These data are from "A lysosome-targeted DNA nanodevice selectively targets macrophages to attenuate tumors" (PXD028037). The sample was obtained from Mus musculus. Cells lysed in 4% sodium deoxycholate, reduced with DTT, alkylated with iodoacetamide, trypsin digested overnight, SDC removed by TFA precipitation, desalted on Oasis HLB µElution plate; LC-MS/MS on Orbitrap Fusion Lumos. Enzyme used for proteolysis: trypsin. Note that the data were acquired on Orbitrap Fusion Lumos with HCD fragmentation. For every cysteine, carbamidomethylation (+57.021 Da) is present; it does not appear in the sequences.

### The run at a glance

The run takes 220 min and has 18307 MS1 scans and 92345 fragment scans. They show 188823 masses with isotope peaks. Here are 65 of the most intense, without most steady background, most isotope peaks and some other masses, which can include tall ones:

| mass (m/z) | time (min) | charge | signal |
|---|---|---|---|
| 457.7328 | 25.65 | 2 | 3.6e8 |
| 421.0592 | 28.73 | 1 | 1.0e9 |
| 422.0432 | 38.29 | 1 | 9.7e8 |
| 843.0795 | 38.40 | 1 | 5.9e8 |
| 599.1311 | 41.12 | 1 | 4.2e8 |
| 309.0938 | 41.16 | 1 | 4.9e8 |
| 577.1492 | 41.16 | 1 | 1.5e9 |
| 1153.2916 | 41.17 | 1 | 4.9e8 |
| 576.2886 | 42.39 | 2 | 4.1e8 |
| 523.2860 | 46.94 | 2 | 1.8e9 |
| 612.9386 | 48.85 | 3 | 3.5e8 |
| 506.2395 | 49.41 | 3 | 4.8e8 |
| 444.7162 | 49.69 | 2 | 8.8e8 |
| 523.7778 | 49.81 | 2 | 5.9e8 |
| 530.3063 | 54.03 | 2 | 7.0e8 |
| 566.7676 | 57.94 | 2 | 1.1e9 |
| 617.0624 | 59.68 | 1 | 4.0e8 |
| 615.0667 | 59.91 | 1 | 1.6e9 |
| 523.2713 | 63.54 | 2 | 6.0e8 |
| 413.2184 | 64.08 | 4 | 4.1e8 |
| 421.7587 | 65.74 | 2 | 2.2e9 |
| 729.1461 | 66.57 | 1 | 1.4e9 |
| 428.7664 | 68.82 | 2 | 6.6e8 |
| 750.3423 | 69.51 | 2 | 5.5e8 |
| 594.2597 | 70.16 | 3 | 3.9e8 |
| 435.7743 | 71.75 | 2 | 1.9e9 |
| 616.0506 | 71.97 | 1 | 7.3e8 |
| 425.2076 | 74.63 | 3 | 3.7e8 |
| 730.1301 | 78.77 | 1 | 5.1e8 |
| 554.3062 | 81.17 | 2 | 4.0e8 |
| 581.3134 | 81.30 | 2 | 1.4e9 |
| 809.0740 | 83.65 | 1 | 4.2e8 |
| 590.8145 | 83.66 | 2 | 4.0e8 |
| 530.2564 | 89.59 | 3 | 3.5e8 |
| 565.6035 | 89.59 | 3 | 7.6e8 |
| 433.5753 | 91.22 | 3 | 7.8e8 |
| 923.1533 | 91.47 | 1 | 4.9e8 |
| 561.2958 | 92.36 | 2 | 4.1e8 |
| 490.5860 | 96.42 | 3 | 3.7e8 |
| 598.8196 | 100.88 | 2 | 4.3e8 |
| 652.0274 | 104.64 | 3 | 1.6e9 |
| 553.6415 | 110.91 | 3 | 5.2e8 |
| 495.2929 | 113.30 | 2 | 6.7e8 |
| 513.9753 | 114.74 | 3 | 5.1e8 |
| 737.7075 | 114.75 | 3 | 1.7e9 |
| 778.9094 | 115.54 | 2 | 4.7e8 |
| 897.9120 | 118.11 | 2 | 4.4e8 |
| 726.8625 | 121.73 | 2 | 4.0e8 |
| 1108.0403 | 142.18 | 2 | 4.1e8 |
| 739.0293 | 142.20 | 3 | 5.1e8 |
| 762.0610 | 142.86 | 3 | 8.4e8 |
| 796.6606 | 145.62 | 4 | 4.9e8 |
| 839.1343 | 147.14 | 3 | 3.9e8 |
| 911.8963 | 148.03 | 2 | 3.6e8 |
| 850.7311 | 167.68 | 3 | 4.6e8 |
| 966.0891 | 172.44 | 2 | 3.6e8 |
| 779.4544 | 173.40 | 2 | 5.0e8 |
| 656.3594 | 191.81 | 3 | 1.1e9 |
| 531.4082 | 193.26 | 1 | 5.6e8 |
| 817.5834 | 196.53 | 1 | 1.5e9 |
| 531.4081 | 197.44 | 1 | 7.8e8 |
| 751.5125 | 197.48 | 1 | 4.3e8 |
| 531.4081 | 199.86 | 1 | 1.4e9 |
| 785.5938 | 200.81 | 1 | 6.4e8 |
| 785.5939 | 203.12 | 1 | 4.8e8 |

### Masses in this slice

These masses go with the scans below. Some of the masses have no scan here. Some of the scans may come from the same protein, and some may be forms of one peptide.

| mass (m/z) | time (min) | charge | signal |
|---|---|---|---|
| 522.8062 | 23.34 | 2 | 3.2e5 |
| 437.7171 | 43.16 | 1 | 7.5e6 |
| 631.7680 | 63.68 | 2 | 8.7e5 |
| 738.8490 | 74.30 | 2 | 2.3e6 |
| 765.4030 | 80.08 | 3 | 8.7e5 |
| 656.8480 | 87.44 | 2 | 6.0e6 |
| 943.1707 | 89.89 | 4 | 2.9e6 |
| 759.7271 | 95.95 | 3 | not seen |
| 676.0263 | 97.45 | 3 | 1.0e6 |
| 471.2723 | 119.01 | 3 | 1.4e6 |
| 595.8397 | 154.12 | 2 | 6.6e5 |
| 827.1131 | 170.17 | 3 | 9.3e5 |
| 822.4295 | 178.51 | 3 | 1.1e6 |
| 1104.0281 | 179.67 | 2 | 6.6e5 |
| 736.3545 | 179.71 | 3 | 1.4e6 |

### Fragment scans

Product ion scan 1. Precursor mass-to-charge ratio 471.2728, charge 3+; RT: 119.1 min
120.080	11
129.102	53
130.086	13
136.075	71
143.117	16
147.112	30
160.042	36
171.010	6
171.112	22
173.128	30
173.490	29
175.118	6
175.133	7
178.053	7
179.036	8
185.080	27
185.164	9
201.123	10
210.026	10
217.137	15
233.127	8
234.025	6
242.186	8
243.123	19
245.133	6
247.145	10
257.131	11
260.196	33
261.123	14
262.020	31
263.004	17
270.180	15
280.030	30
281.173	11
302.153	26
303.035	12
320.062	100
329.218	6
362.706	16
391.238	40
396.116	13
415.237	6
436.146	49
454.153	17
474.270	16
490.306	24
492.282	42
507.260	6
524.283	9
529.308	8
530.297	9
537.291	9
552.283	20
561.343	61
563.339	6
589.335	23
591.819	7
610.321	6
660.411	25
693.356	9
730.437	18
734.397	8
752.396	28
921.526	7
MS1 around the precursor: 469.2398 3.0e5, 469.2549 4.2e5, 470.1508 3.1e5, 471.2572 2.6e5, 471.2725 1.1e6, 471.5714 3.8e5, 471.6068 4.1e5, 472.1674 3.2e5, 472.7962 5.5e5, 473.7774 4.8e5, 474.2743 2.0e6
Assigned peaks: 147.112 (y1); 260.196 (y2); 391.238 (y3); 490.306 (y4); 561.343 (y5); 281.173 (y5++); 660.411 (y6); 201.123 (b2); 329.218 (b3); 492.282 (b4); 589.335 (b5); 752.396 (b6); 129.102 (y1-H2O); 130.086 (y1-NH3); 242.186 (y2-H2O); 474.270 (b4-H2O); 173.128 (a2); 270.180 (internal-VAV); 302.153 (internal-AVM); 415.237 (internal-AVML); 530.297 (internal-PYVAV); 552.283 (internal-KYPY); 136.075 (Y immonium)
Assignment: SLKYPYVAVMLK [near certain]

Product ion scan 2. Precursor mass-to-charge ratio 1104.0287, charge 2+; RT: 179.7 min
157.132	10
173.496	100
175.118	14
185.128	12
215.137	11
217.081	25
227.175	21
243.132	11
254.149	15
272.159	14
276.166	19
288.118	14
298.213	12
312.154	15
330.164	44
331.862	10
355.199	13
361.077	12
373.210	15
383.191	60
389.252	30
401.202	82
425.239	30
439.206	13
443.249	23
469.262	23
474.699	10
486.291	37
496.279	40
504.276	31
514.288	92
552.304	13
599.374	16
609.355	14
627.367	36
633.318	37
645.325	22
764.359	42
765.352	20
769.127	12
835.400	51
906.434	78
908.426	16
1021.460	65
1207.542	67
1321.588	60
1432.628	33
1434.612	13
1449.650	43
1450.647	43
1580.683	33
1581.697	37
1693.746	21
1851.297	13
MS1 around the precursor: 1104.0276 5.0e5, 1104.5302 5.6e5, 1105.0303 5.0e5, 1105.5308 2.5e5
Assigned peaks: 175.118 (y1); 276.166 (y2); 389.252 (y3); 504.276 (y4); 633.318 (y5); 764.359 (y6); 835.400 (y7); 906.434 (y8); 1021.460 (y9); 1207.542 (y10); 1321.588 (y11); 1449.650 (y12); 1580.683 (y13); 1693.746 (y14); 185.128 (b2); 272.159 (b3); 401.202 (b4); 514.288 (b5); 627.367 (b6); 1432.628 (y12-NH3); 254.149 (b3-H2O); 383.191 (b4-H2O); 496.279 (b5-H2O); 609.355 (b6-H2O); 157.132 (a2); 373.210 (a4); 486.291 (a5); 599.374 (a6); 215.137 (internal-LT); 217.081 (internal-SE); 227.175 (internal-IL); 243.132 (internal-EI); 288.118 (internal-ASE); 312.154 (internal-SEI-H2O); 330.164 (internal-SEI); 443.249 (internal-SEIL); 1450.647 (y12 M+1); 1581.697 (y13 M+1)
Assignment: LASEILMQNWDAAMEDLTR [near certain]

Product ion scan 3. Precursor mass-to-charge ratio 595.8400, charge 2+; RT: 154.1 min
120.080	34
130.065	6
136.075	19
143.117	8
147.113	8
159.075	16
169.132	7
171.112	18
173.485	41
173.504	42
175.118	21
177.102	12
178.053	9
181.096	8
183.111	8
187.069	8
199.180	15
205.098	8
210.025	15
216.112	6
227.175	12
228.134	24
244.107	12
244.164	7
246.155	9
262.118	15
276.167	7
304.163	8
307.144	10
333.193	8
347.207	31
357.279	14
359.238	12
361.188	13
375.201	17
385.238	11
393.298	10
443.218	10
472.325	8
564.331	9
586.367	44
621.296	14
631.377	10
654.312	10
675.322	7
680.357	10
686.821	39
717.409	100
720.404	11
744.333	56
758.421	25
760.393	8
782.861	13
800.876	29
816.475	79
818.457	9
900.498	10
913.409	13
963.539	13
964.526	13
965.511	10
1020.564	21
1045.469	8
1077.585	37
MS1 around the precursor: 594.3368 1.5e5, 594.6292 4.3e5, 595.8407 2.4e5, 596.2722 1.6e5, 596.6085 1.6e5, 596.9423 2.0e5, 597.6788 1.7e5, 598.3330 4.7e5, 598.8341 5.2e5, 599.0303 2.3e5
Assigned peaks: 175.118 (y1); 246.155 (y2); 359.238 (y3); 472.325 (y4); 586.367 (y5); 717.409 (y6); 816.475 (y7); 963.539 (y8); 1020.564 (y9); 1077.585 (y10); 171.112 (b2); 228.134 (b3); 375.201 (b4); 143.117 (a2); 347.207 (a4); 262.118 (internal-GGF); 304.163 (internal-GFV); 361.188 (internal-GGFV); 120.080 (F immonium)
Assignment: LGGFVMNILAR [near certain]

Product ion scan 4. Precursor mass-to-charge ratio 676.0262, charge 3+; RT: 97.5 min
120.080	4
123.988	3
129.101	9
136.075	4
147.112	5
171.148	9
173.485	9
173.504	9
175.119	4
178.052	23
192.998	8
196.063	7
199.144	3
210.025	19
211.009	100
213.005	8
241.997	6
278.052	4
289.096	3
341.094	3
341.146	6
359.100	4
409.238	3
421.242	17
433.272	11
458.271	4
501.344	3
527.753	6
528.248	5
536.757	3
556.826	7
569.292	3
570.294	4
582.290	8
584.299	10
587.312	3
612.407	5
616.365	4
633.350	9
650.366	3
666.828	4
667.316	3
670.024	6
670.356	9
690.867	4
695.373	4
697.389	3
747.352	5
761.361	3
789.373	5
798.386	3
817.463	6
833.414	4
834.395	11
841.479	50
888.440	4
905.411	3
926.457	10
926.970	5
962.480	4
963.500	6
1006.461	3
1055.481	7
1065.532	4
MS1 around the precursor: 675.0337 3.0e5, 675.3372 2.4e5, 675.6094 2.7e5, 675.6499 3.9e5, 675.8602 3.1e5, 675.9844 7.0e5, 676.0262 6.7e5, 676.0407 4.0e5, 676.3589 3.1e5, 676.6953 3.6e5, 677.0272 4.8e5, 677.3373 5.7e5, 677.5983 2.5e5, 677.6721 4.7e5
Assigned peaks: 147.112 (y1); 501.344 (y4); 616.365 (y5); 841.479 (y7); 421.242 (y7++); 289.096 (b2); 536.757 (b9++); 129.101 (y1-H2O); 817.463 (y14-NH3++); 359.100 (b3-NH3); 798.386 (b7-NH3); 1055.481 (b9-NH3); 527.753 (b9-H2O++); 528.248 (b9-NH3++); 584.299 (b10-H2O++); 670.024 (parent-H2O+++); 670.356 (parent-NH3+++); 341.146 (internal-PQD); 569.292 (internal-PTQEI); 582.290 (internal-PQDLQ); 695.373 (internal-PQDLQI)
Assignment: QCSLKPTQEIPQDLQIK [very likely]

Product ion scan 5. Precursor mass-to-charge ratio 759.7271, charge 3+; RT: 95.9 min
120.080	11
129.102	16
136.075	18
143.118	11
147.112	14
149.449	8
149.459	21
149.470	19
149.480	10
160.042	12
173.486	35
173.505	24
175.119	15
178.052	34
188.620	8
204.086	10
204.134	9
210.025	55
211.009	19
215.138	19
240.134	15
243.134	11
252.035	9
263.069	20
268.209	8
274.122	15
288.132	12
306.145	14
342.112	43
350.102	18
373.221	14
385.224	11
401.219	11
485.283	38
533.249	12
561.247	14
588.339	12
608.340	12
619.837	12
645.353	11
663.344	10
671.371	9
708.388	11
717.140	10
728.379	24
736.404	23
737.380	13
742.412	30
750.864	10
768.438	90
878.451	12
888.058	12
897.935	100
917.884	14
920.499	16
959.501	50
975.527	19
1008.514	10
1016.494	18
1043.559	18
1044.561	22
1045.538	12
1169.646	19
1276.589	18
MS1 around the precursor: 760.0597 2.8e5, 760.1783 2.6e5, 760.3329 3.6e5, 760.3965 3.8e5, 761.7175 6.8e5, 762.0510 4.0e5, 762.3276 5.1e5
Assigned peaks: 175.119 (y1); 485.283 (y5); 768.438 (y8); 1043.559 (y11); 240.134 (b2); 608.340 (b6); 736.404 (b8); 975.527 (b11); 1044.561 (y11 M+1)
Assignment: (pyro)-QKPTGIGAPAACVSSTPSVPAAAR [very likely]

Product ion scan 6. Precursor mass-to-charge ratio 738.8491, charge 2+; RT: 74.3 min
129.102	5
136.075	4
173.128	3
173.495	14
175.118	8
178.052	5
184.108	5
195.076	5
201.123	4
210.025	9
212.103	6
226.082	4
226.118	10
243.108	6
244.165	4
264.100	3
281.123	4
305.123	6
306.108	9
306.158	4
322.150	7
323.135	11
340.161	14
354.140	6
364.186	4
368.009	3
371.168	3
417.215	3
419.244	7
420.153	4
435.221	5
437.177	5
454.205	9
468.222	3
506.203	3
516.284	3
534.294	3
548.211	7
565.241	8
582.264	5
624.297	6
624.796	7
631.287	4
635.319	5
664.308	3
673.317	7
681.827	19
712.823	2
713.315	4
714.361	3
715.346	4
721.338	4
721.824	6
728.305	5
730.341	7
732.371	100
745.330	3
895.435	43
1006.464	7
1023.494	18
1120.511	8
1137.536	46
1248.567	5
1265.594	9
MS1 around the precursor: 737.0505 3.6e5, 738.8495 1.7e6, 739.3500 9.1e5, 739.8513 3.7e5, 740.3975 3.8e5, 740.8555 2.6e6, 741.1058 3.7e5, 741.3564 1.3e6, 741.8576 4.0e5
Assigned peaks: 175.118 (y1); 306.158 (y2); 419.244 (y3); 635.319 (y5); 732.371 (y6); 895.435 (y7); 1023.494 (y8); 1137.536 (y9); 1265.594 (y10); 681.827 (y11++); 212.103 (b2); 340.161 (b3); 454.205 (b4); 582.264 (b5); 745.330 (b6); 714.361 (y6-H2O); 715.346 (y6-NH3); 1006.464 (y8-NH3); 1120.511 (y9-NH3); 1248.567 (y10-NH3); 624.297 (y10-H2O++); 673.317 (y11-NH3++); 195.076 (b2-NH3); 322.150 (b3-H2O); 323.135 (b3-NH3); 437.177 (b4-NH3); 565.241 (b5-NH3); 728.305 (b6-NH3); 184.108 (a2); 730.341 (parent-NH3++); 226.118 (internal-PQ); 243.108 (internal-QN); 371.168 (internal-QNQ); 468.222 (internal-PQNQ); 631.287 (internal-PQNQY); 136.075 (Y immonium); 624.796 (y10-H2O++ M+1)
Assignment: NPQNQYPSELMR [near certain]

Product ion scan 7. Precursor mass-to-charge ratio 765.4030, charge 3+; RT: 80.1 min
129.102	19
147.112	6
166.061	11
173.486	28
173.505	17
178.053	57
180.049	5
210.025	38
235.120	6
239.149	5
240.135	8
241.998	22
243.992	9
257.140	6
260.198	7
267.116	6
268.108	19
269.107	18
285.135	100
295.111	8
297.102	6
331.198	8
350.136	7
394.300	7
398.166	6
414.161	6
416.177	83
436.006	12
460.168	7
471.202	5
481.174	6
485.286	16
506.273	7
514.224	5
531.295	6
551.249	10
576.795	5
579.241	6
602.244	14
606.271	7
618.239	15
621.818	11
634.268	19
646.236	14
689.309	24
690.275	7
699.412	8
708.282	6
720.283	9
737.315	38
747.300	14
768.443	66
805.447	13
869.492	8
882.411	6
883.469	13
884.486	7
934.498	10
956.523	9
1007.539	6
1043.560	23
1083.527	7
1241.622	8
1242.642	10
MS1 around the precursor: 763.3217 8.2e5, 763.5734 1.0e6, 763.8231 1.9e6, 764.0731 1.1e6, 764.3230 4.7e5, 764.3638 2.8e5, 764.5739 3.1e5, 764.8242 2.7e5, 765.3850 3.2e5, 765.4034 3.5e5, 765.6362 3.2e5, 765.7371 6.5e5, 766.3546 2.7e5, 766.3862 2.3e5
Relative to scan 5, the neutral mass is about 17.03 Da heavier. Recurring here: scan 5's y5, y8 and y11.
Assigned peaks: 485.286 (y5); 768.443 (y8); 869.492 (y9); 956.523 (y10); 1043.560 (y11); 576.795 (b12++); 239.149 (b2-H2O); 240.135 (b2-NH3)
Assignment: QKPTGIGAPAACVSSTPSVPAAAR [very likely]

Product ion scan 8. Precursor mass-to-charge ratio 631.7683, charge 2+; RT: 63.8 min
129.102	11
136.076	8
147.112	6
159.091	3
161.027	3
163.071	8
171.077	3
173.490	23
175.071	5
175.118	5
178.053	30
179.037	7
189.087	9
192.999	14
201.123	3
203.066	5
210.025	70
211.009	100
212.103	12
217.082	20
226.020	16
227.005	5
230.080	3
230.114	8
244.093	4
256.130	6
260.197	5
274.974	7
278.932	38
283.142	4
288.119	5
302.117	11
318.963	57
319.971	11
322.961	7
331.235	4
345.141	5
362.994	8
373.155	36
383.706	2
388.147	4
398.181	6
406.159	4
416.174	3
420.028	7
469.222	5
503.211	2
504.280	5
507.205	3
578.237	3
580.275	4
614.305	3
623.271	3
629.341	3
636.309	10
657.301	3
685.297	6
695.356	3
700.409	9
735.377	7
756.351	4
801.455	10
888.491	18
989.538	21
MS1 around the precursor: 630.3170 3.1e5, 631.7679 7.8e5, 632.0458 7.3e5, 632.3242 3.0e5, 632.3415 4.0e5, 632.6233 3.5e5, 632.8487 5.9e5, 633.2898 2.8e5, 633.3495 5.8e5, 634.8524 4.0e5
Assigned peaks: 163.071 (y2); 406.159 (y4); 507.205 (y5); 578.237 (y6); 217.082 (b2); 288.119 (b3); 685.297 (b6); 388.147 (y4-H2O); 189.087 (a2); 657.301 (a6); 159.091 (W immonium)
Assignment: SEAPNWATQDSG [very likely]

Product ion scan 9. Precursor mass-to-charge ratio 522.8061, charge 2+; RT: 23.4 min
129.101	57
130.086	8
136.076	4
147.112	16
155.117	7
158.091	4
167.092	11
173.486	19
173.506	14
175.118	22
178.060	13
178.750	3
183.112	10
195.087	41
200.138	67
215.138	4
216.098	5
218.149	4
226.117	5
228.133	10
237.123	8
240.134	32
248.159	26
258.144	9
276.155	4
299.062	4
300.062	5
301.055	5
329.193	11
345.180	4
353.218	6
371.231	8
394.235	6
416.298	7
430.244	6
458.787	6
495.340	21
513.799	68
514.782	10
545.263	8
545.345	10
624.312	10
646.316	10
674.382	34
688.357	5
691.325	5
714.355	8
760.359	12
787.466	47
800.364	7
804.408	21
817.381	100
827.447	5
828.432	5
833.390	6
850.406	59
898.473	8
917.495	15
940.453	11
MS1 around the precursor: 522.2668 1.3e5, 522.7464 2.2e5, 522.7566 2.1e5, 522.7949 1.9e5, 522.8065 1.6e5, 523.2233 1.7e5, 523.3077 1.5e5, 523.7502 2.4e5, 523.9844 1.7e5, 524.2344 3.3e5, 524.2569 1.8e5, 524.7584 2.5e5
Assigned peaks: 175.118 (y1); 416.298 (y3); 545.345 (y4); 674.382 (y5); 787.466 (y6); 394.235 (y6++); 258.144 (b2); 371.231 (b3); 158.091 (y1-NH3); 240.134 (b2-H2O); 353.218 (b3-H2O); 513.799 (parent-H2O++)
Assignment: EKLEELKR [toss-up] / KELEEKIR [long shot]

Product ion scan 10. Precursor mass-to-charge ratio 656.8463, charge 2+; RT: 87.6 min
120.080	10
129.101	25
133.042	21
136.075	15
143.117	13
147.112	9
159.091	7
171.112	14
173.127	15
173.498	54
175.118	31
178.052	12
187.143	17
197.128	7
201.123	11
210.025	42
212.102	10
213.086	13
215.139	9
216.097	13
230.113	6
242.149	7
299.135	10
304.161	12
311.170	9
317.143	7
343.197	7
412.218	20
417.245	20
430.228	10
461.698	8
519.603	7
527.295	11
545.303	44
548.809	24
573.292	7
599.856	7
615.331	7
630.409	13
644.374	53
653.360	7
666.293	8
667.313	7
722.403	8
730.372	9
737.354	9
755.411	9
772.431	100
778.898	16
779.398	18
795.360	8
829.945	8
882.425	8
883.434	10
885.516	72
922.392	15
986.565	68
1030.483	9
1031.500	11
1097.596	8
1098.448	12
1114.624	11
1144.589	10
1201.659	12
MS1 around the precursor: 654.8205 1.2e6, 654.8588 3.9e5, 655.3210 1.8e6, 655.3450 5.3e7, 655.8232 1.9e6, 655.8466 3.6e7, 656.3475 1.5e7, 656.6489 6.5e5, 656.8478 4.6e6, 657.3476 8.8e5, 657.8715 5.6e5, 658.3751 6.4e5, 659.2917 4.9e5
Assigned peaks: 175.118 (y1); 545.303 (y4); 1201.659 (y10); 311.170 (b3); 412.218 (b4); 653.360 (b6); 527.295 (y4-H2O)
Assignment: (pyro)-QKATLQDLEQR [very likely]

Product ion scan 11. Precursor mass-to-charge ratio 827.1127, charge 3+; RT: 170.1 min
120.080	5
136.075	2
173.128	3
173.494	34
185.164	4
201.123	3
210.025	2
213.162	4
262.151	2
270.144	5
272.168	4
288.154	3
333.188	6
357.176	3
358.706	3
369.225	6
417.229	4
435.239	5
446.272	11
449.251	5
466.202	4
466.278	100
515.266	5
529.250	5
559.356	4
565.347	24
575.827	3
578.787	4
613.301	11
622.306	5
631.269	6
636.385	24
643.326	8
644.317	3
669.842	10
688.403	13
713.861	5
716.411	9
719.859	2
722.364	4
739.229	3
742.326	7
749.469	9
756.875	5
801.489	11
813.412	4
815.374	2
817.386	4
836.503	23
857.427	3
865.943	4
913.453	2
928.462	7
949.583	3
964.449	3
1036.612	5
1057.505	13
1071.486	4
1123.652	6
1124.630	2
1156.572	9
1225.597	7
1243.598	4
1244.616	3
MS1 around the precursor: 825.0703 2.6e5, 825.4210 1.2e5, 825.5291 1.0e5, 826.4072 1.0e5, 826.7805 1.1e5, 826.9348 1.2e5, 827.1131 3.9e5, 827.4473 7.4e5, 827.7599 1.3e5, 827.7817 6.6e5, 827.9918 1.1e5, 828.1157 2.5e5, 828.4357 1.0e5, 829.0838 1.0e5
Assigned peaks: 369.225 (y3); 466.278 (y4); 565.347 (y5); 636.385 (y6); 749.469 (y7); 836.503 (y8); 949.583 (y9); 1036.612 (y10); 1123.652 (y11); 213.162 (b2); 515.266 (b5); 643.326 (b6); 815.374 (b8); 928.462 (b9); 1057.505 (b10); 1156.572 (b11); 1243.598 (b12); 449.251 (y4-NH3); 1225.597 (b12-H2O); 185.164 (a2); 173.128 (internal-SL-CO); 201.123 (internal-SL); 270.144 (internal-SLS-H2O); 288.154 (internal-SLS)
Assignment: LVACAQN(deam)GLEVSLSSLSLAVPPPR [very likely]

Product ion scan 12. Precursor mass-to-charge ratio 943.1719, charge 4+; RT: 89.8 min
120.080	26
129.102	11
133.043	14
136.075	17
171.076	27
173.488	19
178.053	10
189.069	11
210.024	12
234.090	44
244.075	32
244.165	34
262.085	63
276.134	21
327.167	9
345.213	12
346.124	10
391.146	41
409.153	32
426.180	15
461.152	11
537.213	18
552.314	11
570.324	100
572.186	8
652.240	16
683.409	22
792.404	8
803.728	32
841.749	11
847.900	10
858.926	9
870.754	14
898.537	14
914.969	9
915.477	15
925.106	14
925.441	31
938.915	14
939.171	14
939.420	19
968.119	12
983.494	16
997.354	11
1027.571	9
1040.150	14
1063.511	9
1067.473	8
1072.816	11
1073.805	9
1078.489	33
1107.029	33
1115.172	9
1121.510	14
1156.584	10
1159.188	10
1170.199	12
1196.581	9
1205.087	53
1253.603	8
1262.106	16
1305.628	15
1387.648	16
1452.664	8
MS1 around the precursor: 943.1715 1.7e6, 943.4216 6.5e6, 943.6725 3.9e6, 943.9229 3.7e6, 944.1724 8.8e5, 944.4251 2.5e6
Assigned peaks: 244.165 (y2); 345.213 (y3); 570.324 (y5); 683.409 (y6); 898.537 (y8); 1027.571 (y9); 914.969 (y16++); 983.494 (y17++); 1063.511 (y18++); 1107.029 (y19++); 1205.087 (y21++); 803.728 (y21+++); 1262.106 (y22++); 841.749 (y22+++); 1305.628 (y23++); 870.754 (y23+++); 925.106 (y24+++); 968.119 (y25+++); 1040.150 (y27+++); 1078.489 (y28+++); 1170.199 (y30+++); 262.085 (b2); 409.153 (b3); 537.213 (b4); 652.240 (b5); 997.354 (b8); 129.102 (y1-H2O); 552.314 (y5-H2O); 792.404 (y14-NH3++); 1196.581 (y21-NH3++); 1253.603 (y22-NH3++); 244.075 (b2-H2O); 391.146 (b3-H2O); 133.043 (a1); 234.090 (a2); 938.915 (parent-NH3++++); 276.134 (internal-FQ); 327.167 (internal-PQT); 346.124 (internal-SEE); 461.152 (internal-DSEE); 120.080 (F immonium); 136.075 (Y immonium); 915.477 (y16++ M+1); 925.441 (y24+++ M+1); 939.171 (parent-NH3++++ M+1); 939.420 (parent-NH3++++ M+2)
Assignment: CTFQDSEEYSNPVSCHLDQQSTEESKIPQTPK [near certain]

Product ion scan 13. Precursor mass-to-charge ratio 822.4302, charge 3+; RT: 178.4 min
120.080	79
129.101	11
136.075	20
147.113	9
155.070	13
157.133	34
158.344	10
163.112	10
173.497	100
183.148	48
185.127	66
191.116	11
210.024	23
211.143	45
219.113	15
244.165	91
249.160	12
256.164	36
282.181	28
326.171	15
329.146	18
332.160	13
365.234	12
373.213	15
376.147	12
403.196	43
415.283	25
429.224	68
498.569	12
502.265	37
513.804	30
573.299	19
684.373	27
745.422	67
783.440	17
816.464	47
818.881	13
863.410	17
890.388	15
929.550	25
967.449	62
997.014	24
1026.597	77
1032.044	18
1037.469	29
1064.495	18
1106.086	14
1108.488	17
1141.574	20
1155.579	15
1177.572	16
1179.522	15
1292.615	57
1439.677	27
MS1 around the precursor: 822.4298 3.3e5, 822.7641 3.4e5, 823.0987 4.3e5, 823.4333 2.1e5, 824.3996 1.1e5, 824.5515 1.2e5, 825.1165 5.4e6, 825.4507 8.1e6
Assigned peaks: 147.113 (y1); 244.165 (y2); 745.422 (y7); 373.213 (y7++); 816.464 (y8); 929.550 (y9); 1026.597 (y10); 513.804 (y10++); 1032.044 (y20++); 185.127 (b2); 256.164 (b3); 967.449 (b10); 1064.495 (b11); 1177.572 (b12); 1292.615 (b13); 1439.677 (b14); 129.101 (y1-H2O); 157.133 (a2); 183.148 (internal-PI-CO); 191.116 (internal-AF-CO); 211.143 (internal-PI); 219.113 (internal-AF); 282.181 (internal-PLA); 326.171 (internal-DPI); 332.160 (internal-PAY); 403.196 (internal-APAY); 502.265 (internal-PAYAV); 120.080 (F immonium); 136.075 (Y immonium)
Assignment: IAAFADAAVDPIDFPLAPAYAVPK plus a sodium ion in place of a proton (+21.982 Da), site not determined [very likely]

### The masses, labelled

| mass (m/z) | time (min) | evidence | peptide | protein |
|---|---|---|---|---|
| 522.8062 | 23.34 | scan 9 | EKLEELKR (uncertain) | - |
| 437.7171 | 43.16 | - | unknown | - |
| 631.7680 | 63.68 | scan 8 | SEAPNWATQDSG | Eif3e |
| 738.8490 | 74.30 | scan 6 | NPQNQYPSELMR | Mcm7 |
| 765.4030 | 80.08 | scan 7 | QKPTGIGAPAACVSSTPSVPAAAR | Sympk |
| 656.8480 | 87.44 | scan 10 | (pyro)-QKATLQDLEQR | Dmd |
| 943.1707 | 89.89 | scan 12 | CTFQDSEEYSNPVSCHLDQQSTEESKIPQTPK | Lpxn |
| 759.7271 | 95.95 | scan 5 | (pyro)-QKPTGIGAPAACVSSTPSVPAAAR | Sympk |
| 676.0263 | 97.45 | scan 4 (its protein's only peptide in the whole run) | QCSLKPTQEIPQDLQIK | Mlkl (rests on one peptide) |
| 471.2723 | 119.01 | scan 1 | SLKYPYVAVMLK | Commd6 |
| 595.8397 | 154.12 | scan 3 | LGGFVMNILAR | Sympk |
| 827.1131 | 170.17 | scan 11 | LVACAQN(deam)GLEVSLSSLSLAVPPPR | Eps15 |
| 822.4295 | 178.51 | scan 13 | IAAFADAAVDPIDFPLAPAYAVPK and a sodium ion in place of a proton (+21.982 Da), position not fixed by the fragments | Acat1 |
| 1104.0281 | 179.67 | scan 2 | LASEILMQNWDAAMEDLTR | Eif3e |
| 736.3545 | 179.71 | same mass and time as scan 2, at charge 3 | LASEILMQNWDAAMEDLTR | Eif3e |

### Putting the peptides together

- Scans 2 and 8: 2 peptides of Eukaryotic translation initiation factor 3 subunit E (Eif3e, P60229). These scans cover residues 173-191 and 432-443 of its 445 residues.
- Scans 3, 5 and 7: 2 peptides of Symplekin (Sympk, Q80X82). These scans cover residues 1012-1022 and 1173-1196 of its 1288 residues.